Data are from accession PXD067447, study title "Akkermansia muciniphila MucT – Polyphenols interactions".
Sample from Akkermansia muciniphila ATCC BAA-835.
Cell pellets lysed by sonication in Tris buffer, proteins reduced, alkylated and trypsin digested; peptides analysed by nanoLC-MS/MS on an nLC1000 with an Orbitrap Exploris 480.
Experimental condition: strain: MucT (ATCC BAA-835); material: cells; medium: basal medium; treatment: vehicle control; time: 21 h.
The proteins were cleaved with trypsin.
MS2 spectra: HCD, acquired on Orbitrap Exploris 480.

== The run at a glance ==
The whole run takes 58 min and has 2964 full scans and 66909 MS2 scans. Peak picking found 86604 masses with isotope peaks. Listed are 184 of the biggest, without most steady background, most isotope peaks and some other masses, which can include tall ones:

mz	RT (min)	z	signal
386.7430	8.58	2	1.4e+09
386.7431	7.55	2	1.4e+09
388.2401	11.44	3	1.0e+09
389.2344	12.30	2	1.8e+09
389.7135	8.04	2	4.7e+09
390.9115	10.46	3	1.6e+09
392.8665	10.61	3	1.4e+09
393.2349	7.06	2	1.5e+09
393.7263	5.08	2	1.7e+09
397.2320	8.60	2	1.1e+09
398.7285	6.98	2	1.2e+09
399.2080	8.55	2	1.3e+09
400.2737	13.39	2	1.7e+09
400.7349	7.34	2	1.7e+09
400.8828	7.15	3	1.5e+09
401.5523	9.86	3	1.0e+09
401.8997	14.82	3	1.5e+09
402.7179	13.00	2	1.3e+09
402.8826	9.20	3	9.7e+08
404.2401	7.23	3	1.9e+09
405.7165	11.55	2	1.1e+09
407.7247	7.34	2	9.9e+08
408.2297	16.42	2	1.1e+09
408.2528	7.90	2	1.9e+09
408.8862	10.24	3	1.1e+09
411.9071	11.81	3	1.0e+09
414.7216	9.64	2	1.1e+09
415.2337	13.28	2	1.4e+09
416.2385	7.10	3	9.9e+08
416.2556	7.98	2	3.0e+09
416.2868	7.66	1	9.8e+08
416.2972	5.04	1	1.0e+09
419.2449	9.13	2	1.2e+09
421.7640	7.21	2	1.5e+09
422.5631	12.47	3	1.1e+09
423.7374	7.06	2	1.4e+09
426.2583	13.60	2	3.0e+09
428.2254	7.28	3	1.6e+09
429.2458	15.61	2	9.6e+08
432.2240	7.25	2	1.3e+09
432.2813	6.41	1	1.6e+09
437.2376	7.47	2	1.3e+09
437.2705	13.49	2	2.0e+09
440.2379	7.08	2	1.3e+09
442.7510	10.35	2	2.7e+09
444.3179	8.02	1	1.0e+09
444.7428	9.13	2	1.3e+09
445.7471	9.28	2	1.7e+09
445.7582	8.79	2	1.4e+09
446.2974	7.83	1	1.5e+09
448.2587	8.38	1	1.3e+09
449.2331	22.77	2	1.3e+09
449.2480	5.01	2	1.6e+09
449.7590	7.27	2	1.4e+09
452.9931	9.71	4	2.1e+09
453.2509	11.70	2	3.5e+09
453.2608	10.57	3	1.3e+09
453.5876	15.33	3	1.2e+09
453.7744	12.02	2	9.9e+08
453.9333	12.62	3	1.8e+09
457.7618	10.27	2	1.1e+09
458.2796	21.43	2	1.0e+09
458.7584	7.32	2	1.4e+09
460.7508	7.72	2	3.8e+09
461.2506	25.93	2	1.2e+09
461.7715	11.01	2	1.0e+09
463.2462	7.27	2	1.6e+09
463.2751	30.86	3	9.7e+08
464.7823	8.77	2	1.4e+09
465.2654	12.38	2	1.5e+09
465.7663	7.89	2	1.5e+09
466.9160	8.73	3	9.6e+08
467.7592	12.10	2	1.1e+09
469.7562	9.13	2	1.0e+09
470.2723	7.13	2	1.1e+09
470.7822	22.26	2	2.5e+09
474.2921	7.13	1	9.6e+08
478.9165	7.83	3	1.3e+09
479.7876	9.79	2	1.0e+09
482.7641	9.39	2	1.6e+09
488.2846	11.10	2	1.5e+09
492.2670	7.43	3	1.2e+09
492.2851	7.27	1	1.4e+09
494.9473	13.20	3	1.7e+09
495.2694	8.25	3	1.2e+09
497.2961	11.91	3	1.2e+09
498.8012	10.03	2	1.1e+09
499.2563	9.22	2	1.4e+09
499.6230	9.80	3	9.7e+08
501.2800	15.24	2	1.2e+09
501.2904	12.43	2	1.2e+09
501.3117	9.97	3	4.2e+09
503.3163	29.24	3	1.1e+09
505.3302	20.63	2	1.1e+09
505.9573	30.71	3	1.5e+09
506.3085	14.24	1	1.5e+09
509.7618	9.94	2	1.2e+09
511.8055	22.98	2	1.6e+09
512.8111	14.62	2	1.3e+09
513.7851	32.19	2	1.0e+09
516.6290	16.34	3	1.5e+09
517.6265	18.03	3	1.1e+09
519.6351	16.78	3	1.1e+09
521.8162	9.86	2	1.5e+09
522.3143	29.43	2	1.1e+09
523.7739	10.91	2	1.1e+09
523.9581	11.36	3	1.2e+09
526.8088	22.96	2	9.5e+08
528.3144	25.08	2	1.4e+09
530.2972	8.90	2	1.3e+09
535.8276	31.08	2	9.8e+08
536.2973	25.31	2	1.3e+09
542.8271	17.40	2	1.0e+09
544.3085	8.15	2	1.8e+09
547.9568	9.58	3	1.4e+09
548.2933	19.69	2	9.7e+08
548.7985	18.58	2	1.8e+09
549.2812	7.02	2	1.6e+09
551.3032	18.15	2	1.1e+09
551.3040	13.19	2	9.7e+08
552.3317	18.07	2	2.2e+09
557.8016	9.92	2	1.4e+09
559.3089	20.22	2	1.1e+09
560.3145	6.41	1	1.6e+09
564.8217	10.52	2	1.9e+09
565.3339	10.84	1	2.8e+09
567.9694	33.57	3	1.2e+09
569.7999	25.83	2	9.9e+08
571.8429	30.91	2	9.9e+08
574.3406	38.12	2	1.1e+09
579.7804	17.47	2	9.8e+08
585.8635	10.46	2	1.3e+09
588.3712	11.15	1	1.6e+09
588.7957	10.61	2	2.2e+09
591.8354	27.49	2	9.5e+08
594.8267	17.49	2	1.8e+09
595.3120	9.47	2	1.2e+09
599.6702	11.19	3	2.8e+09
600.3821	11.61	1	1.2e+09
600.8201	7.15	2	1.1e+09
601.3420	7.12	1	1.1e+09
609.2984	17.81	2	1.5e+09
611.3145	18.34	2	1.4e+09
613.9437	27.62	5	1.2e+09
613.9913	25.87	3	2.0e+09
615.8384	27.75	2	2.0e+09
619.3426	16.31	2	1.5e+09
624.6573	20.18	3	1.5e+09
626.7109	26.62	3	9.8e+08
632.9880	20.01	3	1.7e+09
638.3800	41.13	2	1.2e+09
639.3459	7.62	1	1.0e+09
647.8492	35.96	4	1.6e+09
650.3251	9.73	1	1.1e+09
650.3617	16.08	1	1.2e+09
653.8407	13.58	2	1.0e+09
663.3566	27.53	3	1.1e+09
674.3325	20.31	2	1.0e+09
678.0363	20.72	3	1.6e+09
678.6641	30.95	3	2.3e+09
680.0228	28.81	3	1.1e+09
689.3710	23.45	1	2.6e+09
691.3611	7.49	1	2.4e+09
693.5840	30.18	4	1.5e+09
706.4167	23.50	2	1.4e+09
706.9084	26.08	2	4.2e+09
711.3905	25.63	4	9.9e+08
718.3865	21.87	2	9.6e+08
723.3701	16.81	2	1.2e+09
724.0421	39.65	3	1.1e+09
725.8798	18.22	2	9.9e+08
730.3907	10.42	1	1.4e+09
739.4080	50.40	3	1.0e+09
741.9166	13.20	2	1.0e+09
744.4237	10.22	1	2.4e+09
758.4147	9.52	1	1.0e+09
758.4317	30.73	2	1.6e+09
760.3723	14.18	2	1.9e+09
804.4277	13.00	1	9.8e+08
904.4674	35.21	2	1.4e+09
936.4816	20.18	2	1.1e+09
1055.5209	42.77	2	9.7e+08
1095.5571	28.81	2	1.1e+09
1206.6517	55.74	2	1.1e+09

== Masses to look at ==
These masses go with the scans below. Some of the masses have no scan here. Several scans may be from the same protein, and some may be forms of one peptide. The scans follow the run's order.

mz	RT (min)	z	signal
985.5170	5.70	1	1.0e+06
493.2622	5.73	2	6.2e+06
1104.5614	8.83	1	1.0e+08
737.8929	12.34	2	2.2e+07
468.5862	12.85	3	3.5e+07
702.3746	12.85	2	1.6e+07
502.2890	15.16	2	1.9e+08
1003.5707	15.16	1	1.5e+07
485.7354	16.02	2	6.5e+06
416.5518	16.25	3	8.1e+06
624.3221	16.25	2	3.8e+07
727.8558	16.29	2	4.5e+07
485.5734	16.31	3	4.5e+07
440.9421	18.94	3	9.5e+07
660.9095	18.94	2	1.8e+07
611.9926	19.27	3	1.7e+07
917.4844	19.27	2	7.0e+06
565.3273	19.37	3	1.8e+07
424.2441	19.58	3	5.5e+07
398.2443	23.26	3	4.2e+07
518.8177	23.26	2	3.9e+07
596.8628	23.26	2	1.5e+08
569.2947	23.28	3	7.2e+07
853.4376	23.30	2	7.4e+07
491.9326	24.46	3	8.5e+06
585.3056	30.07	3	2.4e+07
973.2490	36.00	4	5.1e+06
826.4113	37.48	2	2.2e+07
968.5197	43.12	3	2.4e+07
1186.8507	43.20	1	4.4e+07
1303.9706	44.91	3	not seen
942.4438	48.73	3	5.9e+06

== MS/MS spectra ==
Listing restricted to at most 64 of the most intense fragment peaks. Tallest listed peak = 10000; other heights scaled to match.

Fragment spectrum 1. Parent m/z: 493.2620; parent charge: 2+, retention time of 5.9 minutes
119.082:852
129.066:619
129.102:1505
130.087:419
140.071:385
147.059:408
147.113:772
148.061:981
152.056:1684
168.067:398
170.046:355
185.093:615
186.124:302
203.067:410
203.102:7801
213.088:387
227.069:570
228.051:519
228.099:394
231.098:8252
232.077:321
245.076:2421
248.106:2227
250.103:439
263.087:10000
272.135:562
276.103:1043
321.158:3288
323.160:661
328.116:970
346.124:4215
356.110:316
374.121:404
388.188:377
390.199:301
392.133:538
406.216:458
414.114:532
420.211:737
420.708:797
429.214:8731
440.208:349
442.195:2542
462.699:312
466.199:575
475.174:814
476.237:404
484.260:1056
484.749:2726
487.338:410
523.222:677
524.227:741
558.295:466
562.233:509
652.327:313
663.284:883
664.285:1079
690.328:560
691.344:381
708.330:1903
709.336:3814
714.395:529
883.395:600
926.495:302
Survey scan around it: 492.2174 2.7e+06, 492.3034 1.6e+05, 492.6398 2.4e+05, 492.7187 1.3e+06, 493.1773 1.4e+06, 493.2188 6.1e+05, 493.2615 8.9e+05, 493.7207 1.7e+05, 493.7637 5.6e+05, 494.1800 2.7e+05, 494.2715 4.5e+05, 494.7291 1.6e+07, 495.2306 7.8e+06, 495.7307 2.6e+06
Proposed sequence: RDRPANEK
Estimated probability: 0.90
Protein: Proline--tRNA ligase (proS, B2UL92)
Assignments: 129.102 -> y1-H2O+, 130.087 -> y1-NH3+, 147.113 -> y1+, 272.135 -> b2+, 390.199 -> y3+, 420.211 -> b7++, 484.260 -> precursor-H2O++, 484.749 -> precursor-NH3++, 558.295 -> y5+, 714.395 -> y6+

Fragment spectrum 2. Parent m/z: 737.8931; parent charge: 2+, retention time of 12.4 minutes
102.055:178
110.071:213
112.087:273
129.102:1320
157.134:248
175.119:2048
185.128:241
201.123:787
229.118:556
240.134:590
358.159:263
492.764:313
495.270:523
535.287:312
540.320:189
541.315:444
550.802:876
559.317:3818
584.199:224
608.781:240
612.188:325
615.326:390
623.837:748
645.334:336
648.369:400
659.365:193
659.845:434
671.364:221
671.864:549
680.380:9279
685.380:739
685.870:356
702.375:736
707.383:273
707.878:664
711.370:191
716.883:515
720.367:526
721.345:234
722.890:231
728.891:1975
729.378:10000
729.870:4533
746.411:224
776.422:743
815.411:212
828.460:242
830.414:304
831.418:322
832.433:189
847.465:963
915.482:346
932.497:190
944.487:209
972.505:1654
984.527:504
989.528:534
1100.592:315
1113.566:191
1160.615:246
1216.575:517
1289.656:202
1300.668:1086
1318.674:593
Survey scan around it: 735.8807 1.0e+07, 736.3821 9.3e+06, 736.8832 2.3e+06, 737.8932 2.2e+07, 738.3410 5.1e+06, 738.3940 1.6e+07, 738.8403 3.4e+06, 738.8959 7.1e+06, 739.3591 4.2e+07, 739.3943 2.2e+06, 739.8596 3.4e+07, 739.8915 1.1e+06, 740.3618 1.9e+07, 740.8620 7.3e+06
Proposed sequence: DLEKGSVC[+71.0371]LQRR
Estimated probability: 0.70
Protein: Proline--tRNA ligase (proS, B2UL92), if the peptide is right
Assignments: 102.055 -> E immonium, 112.087 -> R-NH3 immonium, 175.119 -> y1+, 201.123 -> a2+, 229.118 -> b2+, 358.159 -> b3+, 495.270 -> y8++, 550.802 -> y9-NH3++, 559.317 -> y9++, 615.326 -> y10-NH3++, 623.837 -> y10++, 671.864 -> y11-NH3++, 680.380 -> y11++, 711.370 -> b7-H2O+, 728.891 -> precursor-H2O++, 729.378 -> b7+, 746.411 -> y5+, 915.482 -> y7-NH3+, 972.505 -> y8-NH3+, 989.528 -> y8+, 1100.592 -> y9-NH3+, 1300.668 -> b11+

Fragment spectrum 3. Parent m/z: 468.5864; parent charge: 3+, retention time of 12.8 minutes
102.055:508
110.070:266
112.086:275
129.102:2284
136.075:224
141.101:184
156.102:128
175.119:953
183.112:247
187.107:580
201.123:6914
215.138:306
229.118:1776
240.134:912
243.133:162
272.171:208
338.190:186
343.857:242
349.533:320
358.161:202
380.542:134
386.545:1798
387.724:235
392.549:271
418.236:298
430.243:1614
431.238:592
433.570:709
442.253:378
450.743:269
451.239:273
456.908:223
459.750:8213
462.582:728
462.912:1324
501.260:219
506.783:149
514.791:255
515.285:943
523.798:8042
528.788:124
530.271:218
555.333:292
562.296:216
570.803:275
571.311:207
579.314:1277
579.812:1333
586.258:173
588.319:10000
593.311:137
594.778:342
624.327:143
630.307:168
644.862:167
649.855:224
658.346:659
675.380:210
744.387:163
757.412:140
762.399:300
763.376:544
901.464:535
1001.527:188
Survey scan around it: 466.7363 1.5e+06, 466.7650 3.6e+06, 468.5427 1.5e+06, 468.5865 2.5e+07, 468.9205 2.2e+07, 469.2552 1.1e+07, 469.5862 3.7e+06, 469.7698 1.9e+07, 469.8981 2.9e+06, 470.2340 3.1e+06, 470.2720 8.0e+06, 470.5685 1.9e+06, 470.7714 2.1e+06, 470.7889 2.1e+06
Proposed sequence: DLEKGSVCLQRR
Estimated probability: 0.99
Protein: Proline--tRNA ligase (proS, B2UL92)
Assignments: 102.055 -> E immonium, 112.086 -> R-NH3 immonium, 175.119 -> y1+, 187.107 -> internal SV, 201.123 -> a2+, 215.138 -> internal LE-CO, 229.118 -> b2+, 243.133 -> internal LE, 338.190 -> y5++, 349.533 -> y9+++, 358.161 -> b3+, 387.724 -> y6++, 392.549 -> y10+++, 430.243 -> y11+++, 431.238 -> y7++, 442.253 -> y3-NH3+, 450.743 -> y8-H2O++, 451.239 -> y8-NH3++, 459.750 -> y8++, 462.582 -> precursor-H2O+++, 462.912 -> precursor-NH3+++, 501.260 -> internal CLQR, 514.791 -> y9-H2O++, 515.285 -> y9-NH3++, 523.798 -> y9++, 555.333 -> y4-NH3+, 579.314 -> y10-H2O++, 579.812 -> y10-NH3++, 588.319 -> y10++, 630.307 -> b6+, 644.862 -> y11++, 658.346 -> y5-NH3+, 757.412 -> y6-NH3+, 901.464 -> y8-NH3+

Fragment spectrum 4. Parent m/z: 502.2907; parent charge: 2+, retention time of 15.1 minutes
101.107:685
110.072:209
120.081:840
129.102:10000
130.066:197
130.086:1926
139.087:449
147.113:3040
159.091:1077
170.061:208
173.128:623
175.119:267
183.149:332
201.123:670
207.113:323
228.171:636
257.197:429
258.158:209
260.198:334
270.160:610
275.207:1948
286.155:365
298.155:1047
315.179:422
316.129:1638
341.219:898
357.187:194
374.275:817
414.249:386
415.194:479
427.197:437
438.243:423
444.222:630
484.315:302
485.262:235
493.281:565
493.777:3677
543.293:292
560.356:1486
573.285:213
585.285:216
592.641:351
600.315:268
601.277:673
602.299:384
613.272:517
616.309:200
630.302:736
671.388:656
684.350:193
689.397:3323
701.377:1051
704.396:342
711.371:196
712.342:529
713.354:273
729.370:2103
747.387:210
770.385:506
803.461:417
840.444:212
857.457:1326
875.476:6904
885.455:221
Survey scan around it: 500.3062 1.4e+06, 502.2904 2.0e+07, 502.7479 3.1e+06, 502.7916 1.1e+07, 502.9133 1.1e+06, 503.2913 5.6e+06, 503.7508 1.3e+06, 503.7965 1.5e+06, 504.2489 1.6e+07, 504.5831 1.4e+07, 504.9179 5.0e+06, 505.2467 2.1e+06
Proposed sequence: KWEWVKK
Estimated probability: 0.99
Protein: Proline--tRNA ligase (proS, B2UL92)
Assignments: 101.107 -> a1+, 129.102 -> y1-H2O+, 130.086 -> y1-NH3+, 147.113 -> y1+, 159.091 -> W immonium, 228.171 -> internal VK, 257.197 -> y2-H2O+, 258.158 -> internal WV-CO, 275.207 -> y2+, 286.155 -> internal WV, 298.155 -> b2-NH3+, 315.179 -> b2+, 316.129 -> internal WE, 374.275 -> y3+, 414.249 -> internal WVK, 415.194 -> internal EWV, 427.197 -> b3-NH3+, 438.243 -> y6++, 444.222 -> b3+, 493.281 -> precursor-H2O++, 493.777 -> precursor-NH3++, 543.293 -> internal EWVK, 560.356 -> y4+, 601.277 -> internal WEWV, 613.272 -> b4-NH3+, 630.302 -> b4+, 671.388 -> y5-H2O+, 689.397 -> y5+, 701.377 -> a5+, 712.342 -> b5-NH3+, 729.370 -> b5+, 840.444 -> b6-NH3+, 857.457 -> b6+, 875.476 -> y6+

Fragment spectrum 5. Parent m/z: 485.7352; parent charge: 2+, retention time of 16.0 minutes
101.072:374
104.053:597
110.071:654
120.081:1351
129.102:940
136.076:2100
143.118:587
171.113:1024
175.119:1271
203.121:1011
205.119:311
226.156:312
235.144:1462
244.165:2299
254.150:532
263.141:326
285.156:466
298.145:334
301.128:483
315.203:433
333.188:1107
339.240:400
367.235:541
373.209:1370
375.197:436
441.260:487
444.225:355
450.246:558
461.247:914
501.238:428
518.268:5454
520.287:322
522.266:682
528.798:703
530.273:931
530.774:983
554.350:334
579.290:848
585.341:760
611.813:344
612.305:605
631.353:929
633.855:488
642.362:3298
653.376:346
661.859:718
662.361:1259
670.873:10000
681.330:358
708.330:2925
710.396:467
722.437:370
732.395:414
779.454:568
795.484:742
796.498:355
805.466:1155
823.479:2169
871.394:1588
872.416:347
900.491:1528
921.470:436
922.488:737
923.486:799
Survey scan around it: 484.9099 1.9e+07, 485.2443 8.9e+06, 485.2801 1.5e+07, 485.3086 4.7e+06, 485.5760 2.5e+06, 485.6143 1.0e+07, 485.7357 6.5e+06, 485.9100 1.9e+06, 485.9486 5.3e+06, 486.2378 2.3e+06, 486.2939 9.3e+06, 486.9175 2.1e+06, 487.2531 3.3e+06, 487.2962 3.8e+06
Proposed sequence: VYEEFQR
Estimated probability: 0.99
Protein: Proline--tRNA ligase (proS, B2UL92)
Assignments: 101.072 -> Q immonium, 120.081 -> F immonium, 136.076 -> Y immonium, 175.119 -> y1+, 235.144 -> a2+, 263.141 -> b2+, 450.246 -> y3+, 579.290 -> y4+, 708.330 -> y5+, 871.394 -> y6+
Apparently also in the isolation window: LGNIRPATIGQASR [z=3] - 171.113 -> b2+, 285.156 -> b3+, 333.188 -> y3+, 461.247 -> y4+, 518.268 -> y5+, 631.353 -> y6+, 732.395 -> y7+, 823.479 -> b8+, 900.491 -> y9+

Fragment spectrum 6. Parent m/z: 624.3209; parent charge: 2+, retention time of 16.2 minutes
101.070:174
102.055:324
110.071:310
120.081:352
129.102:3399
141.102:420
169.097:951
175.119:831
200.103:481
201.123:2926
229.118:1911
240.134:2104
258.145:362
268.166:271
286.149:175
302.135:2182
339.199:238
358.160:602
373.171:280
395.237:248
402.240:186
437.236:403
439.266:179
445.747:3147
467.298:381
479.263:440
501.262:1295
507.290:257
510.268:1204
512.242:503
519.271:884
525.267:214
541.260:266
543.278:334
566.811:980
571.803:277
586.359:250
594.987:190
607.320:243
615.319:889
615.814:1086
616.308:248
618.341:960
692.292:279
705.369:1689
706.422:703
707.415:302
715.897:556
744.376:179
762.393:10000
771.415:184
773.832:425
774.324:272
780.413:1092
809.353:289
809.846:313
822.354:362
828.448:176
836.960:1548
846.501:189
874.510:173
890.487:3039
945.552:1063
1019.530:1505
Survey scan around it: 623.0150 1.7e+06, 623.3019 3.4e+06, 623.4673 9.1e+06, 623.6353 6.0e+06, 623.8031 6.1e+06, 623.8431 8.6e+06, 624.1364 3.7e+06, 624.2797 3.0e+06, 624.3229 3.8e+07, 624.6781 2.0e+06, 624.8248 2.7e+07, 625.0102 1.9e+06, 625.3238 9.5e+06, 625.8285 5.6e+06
Compared with scan 3, the neutral mass is about 156.11 Da lighter. Recurring here: scan 3's b2+, b3+ and y1+. Shifted by that mass, divided by the ion's charge: that scan's y9++ to 445.747 (y8++ here), y10++ to 510.268 (y9++ here), y11++ to 566.811 (y10++ here).
Proposed sequence: DLEKGSVCLQR
Estimated probability: 0.90
Protein: Proline--tRNA ligase (proS, B2UL92)
Assignments: 101.070 -> Q immonium, 102.055 -> E immonium, 175.119 -> y1+, 201.123 -> a2+, 229.118 -> b2+, 240.134 -> internal EK-H2O, 258.145 -> internal EK, 286.149 -> y2-NH3+, 358.160 -> b3+, 437.236 -> y8-NH3++, 445.747 -> y8++, 501.262 -> y9-H2O++, 510.268 -> y9++, 519.271 -> y4+, 525.267 -> b5-H2O+, 543.278 -> b5+, 566.811 -> y10++, 615.319 -> precursor-H2O++, 615.814 -> precursor-NH3++, 618.341 -> y5+, 705.369 -> y6+, 744.376 -> y7-H2O+, 762.393 -> y7+, 890.487 -> y8+, 1019.530 -> y9+

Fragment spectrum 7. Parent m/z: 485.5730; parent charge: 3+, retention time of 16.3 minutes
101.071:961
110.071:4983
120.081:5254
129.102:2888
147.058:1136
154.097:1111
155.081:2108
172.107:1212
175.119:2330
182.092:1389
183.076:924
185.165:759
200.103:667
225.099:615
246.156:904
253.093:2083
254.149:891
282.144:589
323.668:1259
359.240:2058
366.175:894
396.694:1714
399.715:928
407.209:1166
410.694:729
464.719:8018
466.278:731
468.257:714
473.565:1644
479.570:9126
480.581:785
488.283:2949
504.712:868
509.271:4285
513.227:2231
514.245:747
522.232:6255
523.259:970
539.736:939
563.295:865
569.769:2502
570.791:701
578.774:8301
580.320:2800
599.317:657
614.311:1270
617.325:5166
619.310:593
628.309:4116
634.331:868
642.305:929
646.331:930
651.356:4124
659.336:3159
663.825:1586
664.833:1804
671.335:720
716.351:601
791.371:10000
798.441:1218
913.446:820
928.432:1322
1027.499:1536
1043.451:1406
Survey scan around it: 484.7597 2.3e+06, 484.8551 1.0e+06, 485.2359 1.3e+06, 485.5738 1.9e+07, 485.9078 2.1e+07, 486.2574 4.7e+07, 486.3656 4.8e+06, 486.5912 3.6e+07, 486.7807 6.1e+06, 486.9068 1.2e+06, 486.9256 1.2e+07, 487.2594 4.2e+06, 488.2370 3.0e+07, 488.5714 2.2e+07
Proposed sequence: QAVLDHC[+71.0371]EELAR
Estimated probability: 0.90
Protein: Proline--tRNA ligase (proS, B2UL92)
Assignments: 101.071 -> a1+, 110.071 -> H immonium, 172.107 -> a2+, 175.119 -> y1+, 182.092 -> b2-H2O+, 183.076 -> b2-NH3+, 200.103 -> b2+, 225.099 -> internal DH-CO, 246.156 -> y2+, 253.093 -> internal DH, 282.144 -> b3-NH3+, 323.668 -> b6-H2O++, 359.240 -> y3+, 366.175 -> internal LDH, 410.694 -> b7-H2O++, 464.719 -> y7++, 479.570 -> precursor-H2O+++, 488.283 -> y4+, 509.271 -> b5-H2O+, 513.227 -> y8-H2O++, 522.232 -> y8++, 539.736 -> b9-H2O++, 569.769 -> y9-H2O++, 578.774 -> y9++, 599.317 -> y5-H2O+, 617.325 -> y5+, 628.309 -> y10++, 646.331 -> b6-H2O+, 663.825 -> y11++, 791.371 -> y6+, 928.432 -> y7+, 1043.451 -> y8+

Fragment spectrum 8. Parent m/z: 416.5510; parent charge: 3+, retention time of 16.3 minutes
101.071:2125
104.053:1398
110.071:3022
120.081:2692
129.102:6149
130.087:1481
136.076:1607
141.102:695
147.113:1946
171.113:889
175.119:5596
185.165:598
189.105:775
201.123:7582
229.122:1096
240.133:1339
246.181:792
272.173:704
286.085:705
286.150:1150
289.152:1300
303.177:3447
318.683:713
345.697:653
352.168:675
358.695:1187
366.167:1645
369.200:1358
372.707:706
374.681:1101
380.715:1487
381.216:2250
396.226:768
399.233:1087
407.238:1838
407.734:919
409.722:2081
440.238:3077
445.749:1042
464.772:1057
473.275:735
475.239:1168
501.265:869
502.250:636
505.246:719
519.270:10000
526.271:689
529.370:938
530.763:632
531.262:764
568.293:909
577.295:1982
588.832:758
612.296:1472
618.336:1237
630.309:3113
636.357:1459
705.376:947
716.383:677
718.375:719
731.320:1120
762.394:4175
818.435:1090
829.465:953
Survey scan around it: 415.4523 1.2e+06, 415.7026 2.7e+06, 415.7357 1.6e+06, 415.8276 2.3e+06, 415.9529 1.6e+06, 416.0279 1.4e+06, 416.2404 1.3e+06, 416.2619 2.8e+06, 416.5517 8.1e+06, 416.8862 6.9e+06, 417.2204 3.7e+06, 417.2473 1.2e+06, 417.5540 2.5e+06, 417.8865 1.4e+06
Same neutral mass as scan 6, in a different charge state and at about the same time. Recurring here: scan 6's b2+, y1+, y4+, y5+, y6+, y7+ and y8++.
Proposed sequence: DLEKGSVCLQR
Estimated probability: 0.99
Protein: Proline--tRNA ligase (proS, B2UL92)
Assignments: 101.071 -> Q immonium, 175.119 -> y1+, 201.123 -> a2+, 229.122 -> b2+, 286.150 -> y2-NH3+, 303.177 -> y2+, 399.233 -> y3-NH3+, 445.749 -> y8++, 501.265 -> y9-H2O++, 502.250 -> y4-NH3+, 519.270 -> y4+, 612.296 -> b6-H2O+, 618.336 -> y5+, 630.309 -> b6+, 705.376 -> y6+, 762.394 -> y7+
Apparently also in the isolation window: KHDHVVLVPTMGALHAGHR [z=5] - 369.200 -> y3+, 440.238 -> y4+, 577.295 -> y5+, 716.383 -> b6+, 818.435 -> y8+, 829.465 -> b7+

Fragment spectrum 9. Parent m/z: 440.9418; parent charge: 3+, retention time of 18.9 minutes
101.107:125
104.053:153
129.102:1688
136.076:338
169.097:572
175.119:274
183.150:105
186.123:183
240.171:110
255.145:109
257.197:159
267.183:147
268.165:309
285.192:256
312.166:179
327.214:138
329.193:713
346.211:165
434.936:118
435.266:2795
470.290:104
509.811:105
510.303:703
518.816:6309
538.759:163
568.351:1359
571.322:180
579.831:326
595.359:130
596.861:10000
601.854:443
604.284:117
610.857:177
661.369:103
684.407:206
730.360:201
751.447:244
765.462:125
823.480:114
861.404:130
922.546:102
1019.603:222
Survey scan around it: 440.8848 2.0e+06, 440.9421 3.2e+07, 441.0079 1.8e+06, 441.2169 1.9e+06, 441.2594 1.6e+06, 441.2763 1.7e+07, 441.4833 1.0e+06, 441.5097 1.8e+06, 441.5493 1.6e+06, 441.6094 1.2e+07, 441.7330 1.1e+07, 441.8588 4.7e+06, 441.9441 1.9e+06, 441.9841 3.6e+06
Proposed sequence: KGVPVRLEIGPR
Estimated probability: 0.99
Protein: Proline--tRNA ligase (proS, B2UL92)
Assignments: 101.107 -> a1+, 169.097 -> b2-NH3+, 175.119 -> y1+, 186.123 -> b2+, 255.145 -> y2-NH3+, 257.197 -> a3+, 267.183 -> b3-H2O+, 268.165 -> b3-NH3+, 285.192 -> b3+, 312.166 -> y3-NH3+, 329.193 -> y3+, 346.211 -> y9+++, 434.936 -> precursor-H2O+++, 435.266 -> precursor-NH3+++, 470.290 -> y8++, 509.811 -> y9-H2O++, 510.303 -> y9-NH3++, 518.816 -> y9++, 568.351 -> y10++, 571.322 -> y5+, 595.359 -> internal PVRLE, 596.861 -> y11++, 684.407 -> y6+, 823.480 -> y7-NH3+, 922.546 -> y8-NH3+, 1019.603 -> y9-NH3+

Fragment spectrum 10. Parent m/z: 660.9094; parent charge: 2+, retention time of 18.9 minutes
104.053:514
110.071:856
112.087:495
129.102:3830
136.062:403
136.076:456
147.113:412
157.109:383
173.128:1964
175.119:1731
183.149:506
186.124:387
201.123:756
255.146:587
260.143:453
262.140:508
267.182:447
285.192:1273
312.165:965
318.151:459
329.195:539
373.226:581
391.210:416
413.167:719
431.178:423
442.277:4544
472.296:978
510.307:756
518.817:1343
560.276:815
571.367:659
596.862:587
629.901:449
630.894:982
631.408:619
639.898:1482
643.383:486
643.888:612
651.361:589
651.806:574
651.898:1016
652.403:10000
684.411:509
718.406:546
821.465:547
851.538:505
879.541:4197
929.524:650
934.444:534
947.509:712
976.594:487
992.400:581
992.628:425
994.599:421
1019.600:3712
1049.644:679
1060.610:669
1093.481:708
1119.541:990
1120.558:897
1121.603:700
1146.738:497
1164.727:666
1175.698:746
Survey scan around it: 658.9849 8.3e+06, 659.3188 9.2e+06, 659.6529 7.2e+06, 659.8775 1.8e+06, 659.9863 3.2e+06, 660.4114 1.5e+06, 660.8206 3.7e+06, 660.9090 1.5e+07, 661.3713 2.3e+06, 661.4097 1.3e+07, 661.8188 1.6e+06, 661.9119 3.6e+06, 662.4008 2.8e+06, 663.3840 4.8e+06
The same neutral mass as scan 9, at another charge and at about the same time. Recurring here: that scan's b2+, b3+, y1+, y3+, y6+, y9++ and y11++.
Proposed sequence: KGVPVRLEIGPR
Estimated probability: 0.99
Protein: Proline--tRNA ligase (proS, B2UL92)
Assignments: 112.087 -> R-NH3 immonium, 157.109 -> y1-H2O+, 175.119 -> y1+, 186.124 -> b2+, 255.146 -> y2-NH3+, 267.182 -> b3-H2O+, 285.192 -> b3+, 312.165 -> y3-NH3+, 329.195 -> y3+, 442.277 -> y4+, 510.307 -> y9-NH3++, 518.817 -> y9++, 596.862 -> y11++, 651.898 -> precursor-H2O++, 652.403 -> precursor-NH3++, 684.411 -> y6+, 879.541 -> b8+, 992.628 -> b9+, 1019.600 -> y9-NH3+, 1049.644 -> b10+, 1175.698 -> y11-NH3+

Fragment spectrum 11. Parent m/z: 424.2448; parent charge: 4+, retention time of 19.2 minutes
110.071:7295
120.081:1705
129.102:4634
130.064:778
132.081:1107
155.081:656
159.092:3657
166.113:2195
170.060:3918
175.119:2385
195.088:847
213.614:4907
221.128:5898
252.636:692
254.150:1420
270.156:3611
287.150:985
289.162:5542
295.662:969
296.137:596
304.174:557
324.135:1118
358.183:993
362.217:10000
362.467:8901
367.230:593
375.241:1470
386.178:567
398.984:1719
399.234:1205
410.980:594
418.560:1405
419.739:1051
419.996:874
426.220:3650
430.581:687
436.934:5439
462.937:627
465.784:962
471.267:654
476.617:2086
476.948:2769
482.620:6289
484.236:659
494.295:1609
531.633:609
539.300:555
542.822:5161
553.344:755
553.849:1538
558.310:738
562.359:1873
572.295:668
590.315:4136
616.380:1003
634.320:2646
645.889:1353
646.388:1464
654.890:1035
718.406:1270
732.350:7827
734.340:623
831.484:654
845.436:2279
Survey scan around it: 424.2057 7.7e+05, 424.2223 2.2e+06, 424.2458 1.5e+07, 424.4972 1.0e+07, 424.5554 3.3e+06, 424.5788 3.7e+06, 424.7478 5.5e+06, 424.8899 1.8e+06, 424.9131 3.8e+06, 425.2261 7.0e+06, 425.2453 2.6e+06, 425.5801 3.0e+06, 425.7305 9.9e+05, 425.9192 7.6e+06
Proposed sequence: TFHGQPLRVLVDRR
Estimated probability: 0.90
Protein: Proline--tRNA ligase (proS, B2UL92)
Assignments: 110.071 -> H immonium, 120.081 -> F immonium, 166.113 -> y2++, 175.119 -> y1+, 221.128 -> a2+, 358.183 -> a3+, 362.217 -> y12++++, 362.467 -> y12++++ isotope, 375.241 -> y9+++, 386.178 -> b3+, 398.984 -> y13++++, 399.234 -> y13++++ isotope, 419.739 -> precursor-H2O++++, 436.934 -> y11+++, 482.620 -> y12+++, 553.849 -> y9-NH3++, 562.359 -> y9++, 645.889 -> y11-H2O++, 646.388 -> y11-NH3++, 654.890 -> y11++
Apparently also in the isolation window: FRPCIDLHGGR [z=3] - 289.162 -> y3+, 304.174 -> b2+, 426.220 -> y4+, 732.350 -> b6+, 845.436 -> b7+

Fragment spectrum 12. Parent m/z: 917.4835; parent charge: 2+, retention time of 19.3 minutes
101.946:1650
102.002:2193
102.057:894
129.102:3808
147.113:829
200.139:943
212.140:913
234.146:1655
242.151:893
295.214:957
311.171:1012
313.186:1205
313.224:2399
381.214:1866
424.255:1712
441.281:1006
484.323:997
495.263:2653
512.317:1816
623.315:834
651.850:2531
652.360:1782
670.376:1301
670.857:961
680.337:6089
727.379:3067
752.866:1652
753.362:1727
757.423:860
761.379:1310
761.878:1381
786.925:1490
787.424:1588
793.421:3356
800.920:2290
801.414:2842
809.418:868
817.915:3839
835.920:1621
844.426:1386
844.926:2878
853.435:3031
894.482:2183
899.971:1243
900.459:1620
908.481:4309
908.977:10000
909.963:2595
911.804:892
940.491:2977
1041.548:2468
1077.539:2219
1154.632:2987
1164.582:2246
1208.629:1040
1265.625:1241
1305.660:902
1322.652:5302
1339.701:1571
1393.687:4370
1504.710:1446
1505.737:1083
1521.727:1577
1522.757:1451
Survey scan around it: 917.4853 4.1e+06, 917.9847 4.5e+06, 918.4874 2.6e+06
Proposed sequence: KAIQAGTSHFLGQNFSK
Estimated probability: 0.99
Protein: Proline--tRNA ligase (proS, B2UL92)
Assignments: 129.102 -> y1-H2O+, 147.113 -> y1+, 200.139 -> b2+, 234.146 -> y2+, 242.151 -> internal IQ, 295.214 -> b3-H2O+, 313.186 -> internal AIQ, 313.224 -> b3+, 381.214 -> y3+, 424.255 -> b4-NH3+, 441.281 -> b4+, 484.323 -> a5+, 495.263 -> y4+, 512.317 -> b5+, 623.315 -> y5+, 670.376 -> b7+, 680.337 -> y6+, 727.379 -> b14++, 752.866 -> y14-NH3++, 753.362 -> y14-NH3++ isotope, 757.423 -> b8+, 761.379 -> y14++, 761.878 -> y14++ isotope, 793.421 -> y7+, 800.920 -> b15++, 809.418 -> y15-NH3++, 817.915 -> y15++, 835.920 -> b16-NH3++, 844.426 -> b16++, 844.926 -> y16-NH3++, 853.435 -> y16++, 894.482 -> b9+, 908.481 -> precursor-H2O++, 908.977 -> precursor-NH3++, 940.491 -> y8+, 1041.548 -> b10+, 1077.539 -> y9+, 1154.632 -> b11+, 1164.582 -> y10+, 1265.625 -> y11+, 1322.652 -> y12+, 1339.701 -> b13+, 1393.687 -> y13+, 1504.710 -> y14-NH3+, 1521.727 -> y14+

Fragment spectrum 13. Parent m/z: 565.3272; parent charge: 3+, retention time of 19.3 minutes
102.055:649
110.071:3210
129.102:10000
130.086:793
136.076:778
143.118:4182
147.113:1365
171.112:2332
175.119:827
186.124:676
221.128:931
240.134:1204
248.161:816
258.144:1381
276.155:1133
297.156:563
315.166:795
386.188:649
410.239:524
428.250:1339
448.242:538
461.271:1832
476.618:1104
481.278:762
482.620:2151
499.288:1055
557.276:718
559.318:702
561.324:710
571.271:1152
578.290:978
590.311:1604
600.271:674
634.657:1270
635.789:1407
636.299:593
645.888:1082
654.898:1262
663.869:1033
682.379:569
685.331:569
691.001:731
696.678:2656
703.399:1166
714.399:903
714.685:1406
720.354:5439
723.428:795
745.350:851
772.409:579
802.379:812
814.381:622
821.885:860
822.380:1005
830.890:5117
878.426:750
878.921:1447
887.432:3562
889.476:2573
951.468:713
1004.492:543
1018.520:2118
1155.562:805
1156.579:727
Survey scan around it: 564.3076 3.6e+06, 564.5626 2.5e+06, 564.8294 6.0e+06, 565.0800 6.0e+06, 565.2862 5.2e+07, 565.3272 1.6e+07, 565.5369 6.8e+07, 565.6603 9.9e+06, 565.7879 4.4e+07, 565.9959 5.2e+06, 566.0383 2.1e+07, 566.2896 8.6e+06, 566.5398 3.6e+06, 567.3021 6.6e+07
Same neutral mass as scan 11, in a different charge state and at about the same time. The peaks in common include that scan's b3+, y1+, y11++ and y12+++.
Proposed sequence: TFHGQPLRVLVDRR
Estimated probability: 0.90
Protein: Proline--tRNA ligase (proS, B2UL92)
Assignments: 110.071 -> H immonium, 175.119 -> y1+, 221.128 -> a2+, 386.188 -> b3+, 482.620 -> y12+++, 559.318 -> precursor-H2O+++, 645.888 -> y11-H2O++, 654.898 -> y11++, 682.379 -> b12++, 723.428 -> y12++
Apparently also in the isolation window: VAGEKLGNGNYHEWIEGKEK [z=4] - 147.113 -> y1+, 171.112 -> b2+, 276.155 -> y2+, 461.271 -> y4+, 590.311 -> y5+, 703.399 -> y6+, 889.476 -> y7+, 1018.520 -> y8+

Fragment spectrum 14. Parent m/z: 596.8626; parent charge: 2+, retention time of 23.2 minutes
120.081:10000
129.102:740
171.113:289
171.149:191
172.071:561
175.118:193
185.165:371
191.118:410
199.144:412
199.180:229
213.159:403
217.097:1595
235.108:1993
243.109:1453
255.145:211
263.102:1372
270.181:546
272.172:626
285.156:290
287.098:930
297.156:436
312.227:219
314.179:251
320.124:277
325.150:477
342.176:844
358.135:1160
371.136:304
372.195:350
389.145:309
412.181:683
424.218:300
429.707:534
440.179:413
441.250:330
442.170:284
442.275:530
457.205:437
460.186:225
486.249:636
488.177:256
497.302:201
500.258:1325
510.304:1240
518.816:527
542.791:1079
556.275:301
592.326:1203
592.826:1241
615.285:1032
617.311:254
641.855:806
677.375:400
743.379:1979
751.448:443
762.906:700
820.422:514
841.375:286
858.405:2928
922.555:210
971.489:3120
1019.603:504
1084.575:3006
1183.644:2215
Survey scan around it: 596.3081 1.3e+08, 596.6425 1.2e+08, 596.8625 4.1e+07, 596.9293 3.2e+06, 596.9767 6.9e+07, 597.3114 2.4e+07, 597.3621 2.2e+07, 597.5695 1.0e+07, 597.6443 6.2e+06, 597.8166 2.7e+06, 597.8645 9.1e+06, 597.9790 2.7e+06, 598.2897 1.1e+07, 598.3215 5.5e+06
Relative to scan 10, the neutral mass is about 128.09 Da lighter. The peaks in common include scan 10's y1+, y4+ and y9++. Moved by the same mass: that scan's b8+ to 751.448 (b7+ here).
Proposed sequence: GVPVRLEIGPR
Estimated probability: 0.90
Protein: Proline--tRNA ligase (proS, B2UL92)
Assignments: 129.102 -> a2+, 175.118 -> y1+, 255.145 -> y2-NH3+, 272.172 -> y2+, 442.275 -> y4+, 510.304 -> y9-NH3++, 518.816 -> y9++, 751.448 -> b7+, 1019.603 -> y9-NH3+
Apparently also in the isolation window: FDGNAVVIIDKDNNPR [z=3] - 263.102 -> b2+, 320.124 -> b3+, 500.258 -> y4+, 615.285 -> y5+, 743.379 -> y6+, 858.405 -> y7+, 971.489 -> y8+, 1084.575 -> y9+, 1183.644 -> y10+

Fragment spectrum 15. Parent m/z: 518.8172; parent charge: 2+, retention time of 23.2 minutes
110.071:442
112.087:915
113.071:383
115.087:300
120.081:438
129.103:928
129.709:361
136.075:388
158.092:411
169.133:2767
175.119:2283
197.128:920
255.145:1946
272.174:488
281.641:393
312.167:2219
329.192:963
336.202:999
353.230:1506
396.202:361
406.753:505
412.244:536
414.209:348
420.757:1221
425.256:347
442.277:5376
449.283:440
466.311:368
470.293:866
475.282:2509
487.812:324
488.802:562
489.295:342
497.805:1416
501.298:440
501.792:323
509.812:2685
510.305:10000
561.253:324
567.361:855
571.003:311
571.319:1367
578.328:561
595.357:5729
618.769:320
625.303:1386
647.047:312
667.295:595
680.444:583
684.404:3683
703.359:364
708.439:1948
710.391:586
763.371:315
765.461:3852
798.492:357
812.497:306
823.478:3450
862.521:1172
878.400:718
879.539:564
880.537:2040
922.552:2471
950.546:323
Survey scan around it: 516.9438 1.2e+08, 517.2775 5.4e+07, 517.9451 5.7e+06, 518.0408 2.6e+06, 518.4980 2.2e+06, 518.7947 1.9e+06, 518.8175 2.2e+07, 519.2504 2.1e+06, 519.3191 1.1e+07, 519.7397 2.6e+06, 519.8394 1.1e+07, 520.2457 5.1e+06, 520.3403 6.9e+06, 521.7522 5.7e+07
Relative to scan 14, this peptide measures about 156.09 Da lighter. The two peak together, so the shorter may have broken off the longer in the ion source. The peaks in common include that scan's y1+, y2+ and y4+. Shifted by that mass: that scan's b7+ to 595.357 (b5+ here).
Proposed sequence: PVRLEIGPR
Estimated probability: 0.99
Protein: Proline--tRNA ligase (proS, B2UL92)
Assignments: 112.087 -> R-NH3 immonium, 158.092 -> y1-NH3+, 169.133 -> a2+, 175.119 -> y1+, 197.128 -> b2+, 255.145 -> y2-NH3+, 272.174 -> y2+, 312.167 -> y3-NH3+, 329.192 -> y3+, 336.202 -> b3-NH3+, 353.230 -> b3+, 412.244 -> y7-NH3++, 420.757 -> y7++, 425.256 -> y4-NH3+, 442.277 -> y4+, 449.283 -> b4-NH3+, 466.311 -> b4+, 470.293 -> y8++, 509.812 -> precursor-H2O++, 510.305 -> precursor-NH3++, 567.361 -> a5+, 571.319 -> y5+, 578.328 -> b5-NH3+, 595.357 -> b5+, 680.444 -> a6+, 684.404 -> y6+, 708.439 -> b6+, 765.461 -> b7+, 823.478 -> y7-NH3+, 862.521 -> b8+, 922.552 -> y8-NH3+

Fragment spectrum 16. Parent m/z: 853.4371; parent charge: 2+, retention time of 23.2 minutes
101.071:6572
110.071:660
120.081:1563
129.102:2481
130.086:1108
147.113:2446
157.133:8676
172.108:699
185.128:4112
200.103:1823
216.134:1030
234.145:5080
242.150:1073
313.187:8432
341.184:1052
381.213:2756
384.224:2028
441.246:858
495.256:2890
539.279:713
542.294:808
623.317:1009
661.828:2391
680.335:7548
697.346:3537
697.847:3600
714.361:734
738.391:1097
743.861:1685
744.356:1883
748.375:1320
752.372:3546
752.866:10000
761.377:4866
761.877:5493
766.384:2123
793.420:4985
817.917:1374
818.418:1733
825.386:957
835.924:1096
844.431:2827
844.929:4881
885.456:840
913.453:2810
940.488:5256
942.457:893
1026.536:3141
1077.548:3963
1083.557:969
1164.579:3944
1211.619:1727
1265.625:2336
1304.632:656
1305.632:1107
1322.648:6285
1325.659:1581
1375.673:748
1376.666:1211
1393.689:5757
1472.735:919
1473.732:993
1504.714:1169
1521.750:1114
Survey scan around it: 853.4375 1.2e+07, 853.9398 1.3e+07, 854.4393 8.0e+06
Relative to scan 12, the neutral mass is about 128.09 Da lighter. The peaks in common include scan 12's y9+, y10+, y11+, y12+, y13+, y14+, y14++ and y15++. Shifted by that mass: scan 12's b3+ to 185.128 (b2+ here), b4+ to 313.187 (b3+ here), b5+ to 384.224 (b4+ here), b7+ to 542.294 (b6+ here), b9+ to 766.384 (b8+ here).
Proposed sequence: AIQAGTSHFLGQNFSK
Estimated probability: 0.99
Protein: Proline--tRNA ligase (proS, B2UL92)
Assignments: 101.071 -> Q immonium, 110.071 -> H immonium, 120.081 -> F immonium, 129.102 -> y1-H2O+, 130.086 -> y1-NH3+, 147.113 -> y1+, 157.133 -> a2+, 172.108 -> internal QA-CO, 185.128 -> b2+, 200.103 -> internal QA, 216.134 -> y2-H2O+, 234.145 -> y2+, 242.150 -> internal IQ, 313.187 -> b3+, 381.213 -> y3+, 384.224 -> b4+, 441.246 -> b5+, 495.256 -> y4+, 539.279 -> y9++, 542.294 -> b6+, 623.317 -> y5+, 661.828 -> y12++, 680.335 -> y6+, 697.346 -> y13++, 697.847 -> y13++ isotope, 738.391 -> a8+, 748.375 -> b8-H2O+, 752.372 -> y14-H2O++, 752.866 -> y14-NH3++, 761.377 -> y14++, 761.877 -> y14++ isotope, 766.384 -> b8+, 793.420 -> y7+, 817.917 -> y15++, 818.418 -> y15++ isotope, 844.431 -> precursor-H2O++, 844.929 -> precursor-NH3++, 885.456 -> a9+, 913.453 -> b9+, 940.488 -> y8+, 1026.536 -> b10+, 1077.548 -> y9+, 1083.557 -> b11+, 1164.579 -> y10+, 1211.619 -> b12+, 1265.625 -> y11+, 1304.632 -> y12-H2O+, 1305.632 -> y12-NH3+, 1322.648 -> y12+, 1325.659 -> b13+, 1375.673 -> y13-H2O+, 1376.666 -> y13-NH3+, 1393.689 -> y13+, 1472.735 -> b14+, 1473.732 -> b14+ isotope, 1504.714 -> y14-NH3+, 1521.750 -> y14+

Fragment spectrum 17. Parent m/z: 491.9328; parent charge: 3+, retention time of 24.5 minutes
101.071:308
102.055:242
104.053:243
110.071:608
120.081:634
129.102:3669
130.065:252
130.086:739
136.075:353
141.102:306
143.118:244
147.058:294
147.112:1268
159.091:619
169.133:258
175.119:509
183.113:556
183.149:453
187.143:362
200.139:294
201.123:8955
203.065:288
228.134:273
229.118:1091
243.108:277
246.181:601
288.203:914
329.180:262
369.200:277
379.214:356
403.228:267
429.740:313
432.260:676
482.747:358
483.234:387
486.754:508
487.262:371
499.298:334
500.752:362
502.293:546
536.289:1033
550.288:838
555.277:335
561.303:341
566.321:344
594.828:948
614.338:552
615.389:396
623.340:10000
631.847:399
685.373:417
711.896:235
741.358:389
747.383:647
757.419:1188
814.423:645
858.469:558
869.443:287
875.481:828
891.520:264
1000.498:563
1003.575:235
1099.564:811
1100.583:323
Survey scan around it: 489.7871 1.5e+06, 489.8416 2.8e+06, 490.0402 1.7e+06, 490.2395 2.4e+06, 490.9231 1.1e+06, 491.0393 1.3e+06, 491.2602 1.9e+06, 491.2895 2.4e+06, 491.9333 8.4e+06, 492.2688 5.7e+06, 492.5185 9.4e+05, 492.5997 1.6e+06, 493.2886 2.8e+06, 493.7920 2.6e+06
Proposed sequence: DLGGGAKKWEWVK
Estimated probability: 0.99
Protein: Proline--tRNA ligase (proS, B2UL92)
Assignments: 102.055 -> E immonium, 129.102 -> y1-H2O+, 130.086 -> y1-NH3+, 147.112 -> y1+, 159.091 -> W immonium, 200.139 -> internal AK, 201.123 -> a2+, 228.134 -> internal LGG, 229.118 -> b2+, 243.108 -> internal GGGA, 246.181 -> y2+, 432.260 -> y3+, 502.293 -> y7++, 561.303 -> y4+, 566.321 -> y9++, 594.828 -> y10++, 614.338 -> y11-H2O++, 623.340 -> y11++, 747.383 -> y5+, 875.481 -> y6+, 1003.575 -> y7+

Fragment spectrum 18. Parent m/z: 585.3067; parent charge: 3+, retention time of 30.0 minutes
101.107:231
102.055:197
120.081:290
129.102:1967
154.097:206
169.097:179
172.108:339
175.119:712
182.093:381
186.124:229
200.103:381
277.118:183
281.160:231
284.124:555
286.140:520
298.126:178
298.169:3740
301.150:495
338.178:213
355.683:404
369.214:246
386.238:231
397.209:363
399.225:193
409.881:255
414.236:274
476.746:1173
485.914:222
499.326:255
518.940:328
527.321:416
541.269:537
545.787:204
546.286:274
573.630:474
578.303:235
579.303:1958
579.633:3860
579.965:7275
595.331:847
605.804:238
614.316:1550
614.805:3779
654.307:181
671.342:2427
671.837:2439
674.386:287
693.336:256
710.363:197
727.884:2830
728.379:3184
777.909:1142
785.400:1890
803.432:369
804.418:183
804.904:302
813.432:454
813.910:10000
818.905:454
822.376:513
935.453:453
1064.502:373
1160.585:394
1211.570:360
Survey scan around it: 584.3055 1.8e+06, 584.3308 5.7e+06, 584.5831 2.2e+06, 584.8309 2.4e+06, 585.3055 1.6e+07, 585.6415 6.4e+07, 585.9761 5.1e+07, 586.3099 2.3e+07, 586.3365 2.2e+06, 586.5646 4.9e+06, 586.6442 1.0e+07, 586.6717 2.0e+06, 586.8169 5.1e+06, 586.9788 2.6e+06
Against scan 7, this peptide measures about 299.20 Da heavier. Shared peaks include scan 7's b2+ and y1+. Shifted by that mass, divided by the ion's charge: that scan's y7++ to 614.316 (y10++ here), y8++ to 671.837 (y11++ here), y9++ to 728.379 (y12++ here), y10++ to 777.909 (y13++ here), y11++ to 813.432 (y14++ here).
Proposed sequence: QAVLDHCEELARTLR
Estimated probability: 0.99
Protein: Proline--tRNA ligase (proS, B2UL92)
Assignments: 102.055 -> E immonium, 172.108 -> a2+, 175.119 -> y1+, 182.093 -> b2-H2O+, 186.124 -> y3-H2O++, 200.103 -> b2+, 281.160 -> b3-H2O+, 399.225 -> internal AVLD, 518.940 -> y13+++, 545.787 -> y9++, 546.286 -> y9++ isotope, 579.303 -> precursor-H2O+++, 579.633 -> precursor-NH3+++, 579.965 -> precursor-NH3+++ isotope, 605.804 -> y10-NH3++, 614.316 -> y10++, 671.837 -> y11++, 728.379 -> y12++, 777.909 -> y13++, 804.418 -> y14-H2O++, 804.904 -> y14-NH3++, 813.432 -> y14++

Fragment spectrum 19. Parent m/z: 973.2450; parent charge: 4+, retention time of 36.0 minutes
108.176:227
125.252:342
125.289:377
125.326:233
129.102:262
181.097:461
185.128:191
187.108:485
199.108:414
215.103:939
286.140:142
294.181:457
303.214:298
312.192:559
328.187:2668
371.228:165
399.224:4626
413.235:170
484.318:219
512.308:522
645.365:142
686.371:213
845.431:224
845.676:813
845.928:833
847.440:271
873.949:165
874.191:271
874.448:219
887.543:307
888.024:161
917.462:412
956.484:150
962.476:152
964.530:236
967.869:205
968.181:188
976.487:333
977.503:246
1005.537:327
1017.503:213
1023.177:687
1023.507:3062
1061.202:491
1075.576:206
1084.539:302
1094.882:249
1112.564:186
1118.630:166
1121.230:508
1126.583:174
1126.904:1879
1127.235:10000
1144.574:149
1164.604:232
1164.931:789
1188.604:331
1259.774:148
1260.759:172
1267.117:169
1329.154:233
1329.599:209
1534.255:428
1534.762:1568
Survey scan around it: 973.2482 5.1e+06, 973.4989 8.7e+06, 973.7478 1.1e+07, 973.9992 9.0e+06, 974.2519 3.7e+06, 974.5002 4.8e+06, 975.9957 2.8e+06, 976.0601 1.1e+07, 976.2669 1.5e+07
Proposed sequence: DVLAIPTIPGEKTEAERFPGAEQTYTVEAMVQDRK
Estimated probability: 0.90
Protein: Proline--tRNA ligase (proS, B2UL92)
Assignments: 129.102 -> y1-H2O+, 187.108 -> a2+, 215.103 -> b2+, 294.181 -> internal IPT-H2O, 303.214 -> y2+, 312.192 -> internal IPT, 328.187 -> b3+, 371.228 -> a4+, 399.224 -> b4+, 512.308 -> b5+, 645.365 -> y5+, 847.440 -> y7+, 976.487 -> y8+, 1023.177 -> y27+++, 1075.576 -> y9+, 1126.904 -> y30+++, 1164.604 -> y31+++, 1164.931 -> y31+++ isotope, 1534.255 -> y27++

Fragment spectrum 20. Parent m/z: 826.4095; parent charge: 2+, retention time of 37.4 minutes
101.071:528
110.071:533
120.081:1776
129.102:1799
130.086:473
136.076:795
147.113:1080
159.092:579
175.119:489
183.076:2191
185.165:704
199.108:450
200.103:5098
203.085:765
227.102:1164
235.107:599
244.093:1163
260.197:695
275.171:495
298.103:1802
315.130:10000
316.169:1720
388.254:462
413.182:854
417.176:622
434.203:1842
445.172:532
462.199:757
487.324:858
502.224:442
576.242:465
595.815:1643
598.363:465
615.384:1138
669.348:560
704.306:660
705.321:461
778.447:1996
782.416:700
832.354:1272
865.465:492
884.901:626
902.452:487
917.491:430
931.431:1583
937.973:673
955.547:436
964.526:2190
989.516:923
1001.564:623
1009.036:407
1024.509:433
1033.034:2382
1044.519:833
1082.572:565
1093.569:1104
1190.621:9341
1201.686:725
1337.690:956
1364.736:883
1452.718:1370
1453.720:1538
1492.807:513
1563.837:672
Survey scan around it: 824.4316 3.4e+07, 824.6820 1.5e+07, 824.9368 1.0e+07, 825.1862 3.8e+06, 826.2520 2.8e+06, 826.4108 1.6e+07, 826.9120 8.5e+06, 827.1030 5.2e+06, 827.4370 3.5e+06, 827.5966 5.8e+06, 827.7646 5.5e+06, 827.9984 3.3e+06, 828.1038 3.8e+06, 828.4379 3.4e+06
Proposed sequence: AQDFPEWYQQVIK
Estimated probability: 0.99
Protein: Proline--tRNA ligase (proS, B2UL92)
Assignments: 101.071 -> Q immonium, 120.081 -> F immonium, 129.102 -> y1-H2O+, 130.086 -> y1-NH3+, 136.076 -> Y immonium, 147.113 -> y1+, 159.092 -> W immonium, 183.076 -> b2-NH3+, 199.108 -> internal PE-CO, 200.103 -> b2+, 227.102 -> internal PE, 244.093 -> internal QD, 260.197 -> y2+, 298.103 -> b3-NH3+, 315.130 -> b3+, 413.182 -> internal PEW, 434.203 -> a4+, 445.172 -> b4-NH3+, 462.199 -> b4+, 487.324 -> y4+, 576.242 -> internal PEWY, 595.815 -> y9++, 615.384 -> y5+, 669.348 -> y10++, 704.306 -> internal PEWYQ, 778.447 -> y6+, 964.526 -> y7+, 1093.569 -> y8+, 1190.621 -> y9+, 1337.690 -> y10+, 1452.718 -> y11+, 1453.720 -> y11+ isotope
Apparently also in the isolation window: VCLVSGSGNVAQYTVEKLNELGAK [z=3] - 203.085 -> b2+, 275.171 -> y3+, 316.169 -> b3+, 388.254 -> y4+, 1001.564 -> y9+, 1201.686 -> y11+, 1364.736 -> y12+, 1492.807 -> y13+, 1563.837 -> y14+

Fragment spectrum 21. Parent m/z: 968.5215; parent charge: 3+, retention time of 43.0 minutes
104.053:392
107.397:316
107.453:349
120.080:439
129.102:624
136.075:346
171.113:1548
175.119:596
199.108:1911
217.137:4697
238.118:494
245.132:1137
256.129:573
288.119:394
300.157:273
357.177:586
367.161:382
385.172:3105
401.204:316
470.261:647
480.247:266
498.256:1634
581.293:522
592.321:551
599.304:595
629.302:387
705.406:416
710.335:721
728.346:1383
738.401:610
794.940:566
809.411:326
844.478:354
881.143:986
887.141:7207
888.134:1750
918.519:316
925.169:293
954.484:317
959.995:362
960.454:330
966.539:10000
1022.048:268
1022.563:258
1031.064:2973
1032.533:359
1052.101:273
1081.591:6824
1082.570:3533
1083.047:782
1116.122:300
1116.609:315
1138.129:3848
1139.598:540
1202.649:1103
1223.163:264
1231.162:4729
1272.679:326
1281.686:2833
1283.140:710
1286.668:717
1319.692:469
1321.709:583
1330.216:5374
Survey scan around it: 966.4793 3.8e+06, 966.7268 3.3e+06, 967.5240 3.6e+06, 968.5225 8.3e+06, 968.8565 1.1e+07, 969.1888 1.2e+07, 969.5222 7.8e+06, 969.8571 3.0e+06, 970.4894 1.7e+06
Proposed sequence: MIPTGELTEPFVIRPTSETVIGAAFAR
Estimated probability: 0.99
Protein: Proline--tRNA ligase (proS, B2UL92)
Assignments: 104.053 -> M immonium, 120.080 -> F immonium, 171.113 -> internal IG, 175.119 -> y1+, 199.108 -> internal PT, 217.137 -> a2+, 238.118 -> internal PTG-H2O, 245.132 -> b2+, 256.129 -> internal PTG, 288.119 -> internal TGE, 300.157 -> internal GEL, 385.172 -> internal PTGE, 401.204 -> internal TGEL, 498.256 -> internal PTGEL, 592.321 -> y6+, 599.304 -> internal PTGELT, 629.302 -> b6+, 705.406 -> y7+, 738.401 -> y14++, 794.940 -> y15++, 844.478 -> y16++, 887.141 -> y25+++, 966.539 -> y18++, 1022.048 -> y19-H2O++, 1031.064 -> y19++, 1081.591 -> y20++, 1138.129 -> y21++, 1202.649 -> y22++, 1231.162 -> y23++, 1272.679 -> y24-H2O++, 1281.686 -> y24++, 1319.692 -> y13+, 1321.709 -> y25-NH3++, 1330.216 -> y25++

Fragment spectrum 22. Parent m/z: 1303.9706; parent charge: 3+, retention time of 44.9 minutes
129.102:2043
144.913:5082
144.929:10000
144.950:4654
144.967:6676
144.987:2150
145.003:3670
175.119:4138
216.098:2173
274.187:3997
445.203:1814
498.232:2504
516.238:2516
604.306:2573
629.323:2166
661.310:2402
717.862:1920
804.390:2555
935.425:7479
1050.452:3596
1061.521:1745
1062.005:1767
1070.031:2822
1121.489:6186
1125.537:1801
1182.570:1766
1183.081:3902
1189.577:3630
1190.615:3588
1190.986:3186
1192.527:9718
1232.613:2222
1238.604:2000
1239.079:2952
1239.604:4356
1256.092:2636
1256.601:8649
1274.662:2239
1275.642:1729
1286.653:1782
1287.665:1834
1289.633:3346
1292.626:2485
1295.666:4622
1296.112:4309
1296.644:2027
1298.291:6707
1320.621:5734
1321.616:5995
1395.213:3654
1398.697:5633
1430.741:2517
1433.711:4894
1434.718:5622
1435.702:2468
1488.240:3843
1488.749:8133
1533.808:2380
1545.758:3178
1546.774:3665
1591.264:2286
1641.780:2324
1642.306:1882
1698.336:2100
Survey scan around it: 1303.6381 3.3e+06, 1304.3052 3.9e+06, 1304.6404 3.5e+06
Proposed sequence: SQQTAITPTRAQDFPEWYQQVIKAADMAENSEVR isolated at M+1
Estimated probability: 0.65
Alternative assignments: SQQTAITPTRAQDFPEWYQ[+0.9840]QVIKAADMAENSEVR (prob. 0.15)
Either deamidation, or the instrument picked a heavier isotope.
Protein: Proline--tRNA ligase (proS, B2UL92)
Assignments (best match): 175.119 -> y1+, 216.098 -> b2+, 274.187 -> y2+, 445.203 -> b4+, 498.232 -> b5-H2O+, 516.238 -> b5+, 604.306 -> y5+, 629.323 -> b6+, 804.390 -> y7+, 935.425 -> y8+, 1050.452 -> y9+, 1121.489 -> y10+, 1125.537 -> y19-NH3++, 1182.570 -> y20++, 1183.081 -> y20++ isotope, 1192.527 -> y11+, 1238.604 -> b21++, 1256.092 -> y21++, 1256.601 -> y21++ isotope, 1320.621 -> y12+, 1321.616 -> y12+ isotope, 1398.697 -> b13+, 1433.711 -> y13+, 1434.718 -> y13+ isotope, 1545.758 -> b14+, 1546.774 -> b14+ isotope

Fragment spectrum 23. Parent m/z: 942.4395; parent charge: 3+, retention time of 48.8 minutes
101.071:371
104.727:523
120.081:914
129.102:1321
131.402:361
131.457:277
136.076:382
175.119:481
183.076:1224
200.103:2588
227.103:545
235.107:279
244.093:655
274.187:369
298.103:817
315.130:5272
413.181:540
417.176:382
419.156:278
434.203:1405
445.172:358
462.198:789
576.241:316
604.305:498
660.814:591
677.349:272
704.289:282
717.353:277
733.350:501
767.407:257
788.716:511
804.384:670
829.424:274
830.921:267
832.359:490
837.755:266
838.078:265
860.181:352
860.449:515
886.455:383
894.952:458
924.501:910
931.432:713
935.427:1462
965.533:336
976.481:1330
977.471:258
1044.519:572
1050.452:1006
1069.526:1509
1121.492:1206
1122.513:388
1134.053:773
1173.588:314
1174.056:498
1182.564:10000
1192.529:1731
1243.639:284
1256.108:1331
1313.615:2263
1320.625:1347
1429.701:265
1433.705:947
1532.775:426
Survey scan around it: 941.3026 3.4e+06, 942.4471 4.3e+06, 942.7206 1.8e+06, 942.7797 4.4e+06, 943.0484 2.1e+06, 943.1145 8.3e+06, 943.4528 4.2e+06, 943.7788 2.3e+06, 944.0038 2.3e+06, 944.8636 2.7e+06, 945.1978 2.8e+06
Compared with scan 20, this peptide measures about 1173.49 Da heavier. The peaks in common include scan 20's b2+, b3+ and b4+. Moved by the same mass, divided by the ion's charge: scan 20's y1+ to 1320.625 (y12+ here), y2+ to 1433.705 (y13+ here), y9++ to 1182.564 (y20++ here), y10++ to 1256.108 (y21++ here).
Proposed sequence: AQDFPEWYQQVIKAADMAENSEVR
Estimated probability: 0.90
Protein: Proline--tRNA ligase (proS, B2UL92)
Assignments: 101.071 -> Q immonium, 120.081 -> F immonium, 136.076 -> Y immonium, 175.119 -> y1+, 183.076 -> b2-NH3+, 200.103 -> b2+, 227.103 -> internal PE, 244.093 -> internal QD, 274.187 -> y2+, 298.103 -> b3-NH3+, 315.130 -> b3+, 413.181 -> internal PEW, 434.203 -> a4+, 445.172 -> b4-NH3+, 462.198 -> b4+, 604.305 -> y5+, 660.814 -> y12++, 717.353 -> y13++, 733.350 -> y6+, 804.384 -> y7+, 830.921 -> y15++, 832.359 -> internal PEWYQQ, 894.952 -> y16++, 935.427 -> y8+, 976.481 -> y17++, 1050.452 -> y9+, 1069.526 -> y18++, 1121.492 -> y10+, 1134.053 -> y19++, 1174.056 -> y20-NH3++, 1182.564 -> y20++, 1192.529 -> y11+, 1256.108 -> y21++, 1313.615 -> y22++, 1320.625 -> y12+, 1433.705 -> y13+, 1532.775 -> y14+

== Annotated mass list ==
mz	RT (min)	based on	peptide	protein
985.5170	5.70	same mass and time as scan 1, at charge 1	RDRPANEK	proS
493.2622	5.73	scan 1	RDRPANEK	proS
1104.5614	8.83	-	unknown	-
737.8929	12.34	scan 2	DLEKGSVC[+71.0371]LQRR (uncertain)	proS, if the peptide is right
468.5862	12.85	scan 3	DLEKGSVCLQRR	proS
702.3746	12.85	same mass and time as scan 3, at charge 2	DLEKGSVCLQRR	proS
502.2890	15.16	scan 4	KWEWVKK	proS
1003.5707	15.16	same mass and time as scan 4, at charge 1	KWEWVKK	proS
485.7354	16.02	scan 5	VYEEFQR	proS
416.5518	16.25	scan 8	DLEKGSVCLQR	proS
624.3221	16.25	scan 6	DLEKGSVCLQR	proS
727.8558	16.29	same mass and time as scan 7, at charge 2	QAVLDHC[+71.0371]EELAR	proS
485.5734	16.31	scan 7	QAVLDHC[+71.0371]EELAR	proS
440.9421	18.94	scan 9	KGVPVRLEIGPR	proS
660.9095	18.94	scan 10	KGVPVRLEIGPR	proS
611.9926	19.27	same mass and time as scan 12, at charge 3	KAIQAGTSHFLGQNFSK	proS
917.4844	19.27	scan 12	KAIQAGTSHFLGQNFSK	proS
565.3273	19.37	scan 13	TFHGQPLRVLVDRR	proS
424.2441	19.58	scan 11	TFHGQPLRVLVDRR	proS
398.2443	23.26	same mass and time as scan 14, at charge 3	GVPVRLEIGPR	proS
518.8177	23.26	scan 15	PVRLEIGPR	proS
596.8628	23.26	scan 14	GVPVRLEIGPR	proS
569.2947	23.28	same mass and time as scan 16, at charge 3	AIQAGTSHFLGQNFSK	proS
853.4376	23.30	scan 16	AIQAGTSHFLGQNFSK	proS
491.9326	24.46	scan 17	DLGGGAKKWEWVK	proS
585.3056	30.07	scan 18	QAVLDHCEELARTLR	proS
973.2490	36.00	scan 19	DVLAIPTIPGEKTEAERFPGAEQTYTVEAMVQDRK	proS
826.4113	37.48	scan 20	AQDFPEWYQQVIK	proS
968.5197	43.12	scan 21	MIPTGELTEPFVIRPTSETVIGAAFAR	proS
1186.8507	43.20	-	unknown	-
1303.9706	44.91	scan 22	SQQTAITPTRAQDFPEWYQQVIKAADMAENSEVR isolated at M+1 (uncertain)	proS
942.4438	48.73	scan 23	AQDFPEWYQQVIKAADMAENSEVR	proS

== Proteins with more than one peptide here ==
- Scans 1, 3, 4, 5, 6, 7, 8, 9, 10, 11, 12, 13, 14, 15, 16, 17, 18, 19, 20, 21, 22 and 23: 19 peptides of Proline--tRNA ligase (proS, B2UL92). These scans cover residues 2-35, 113-139, 198-255, 320-334 and 337-394 of its 506 residues. Scan 2 may belong here too.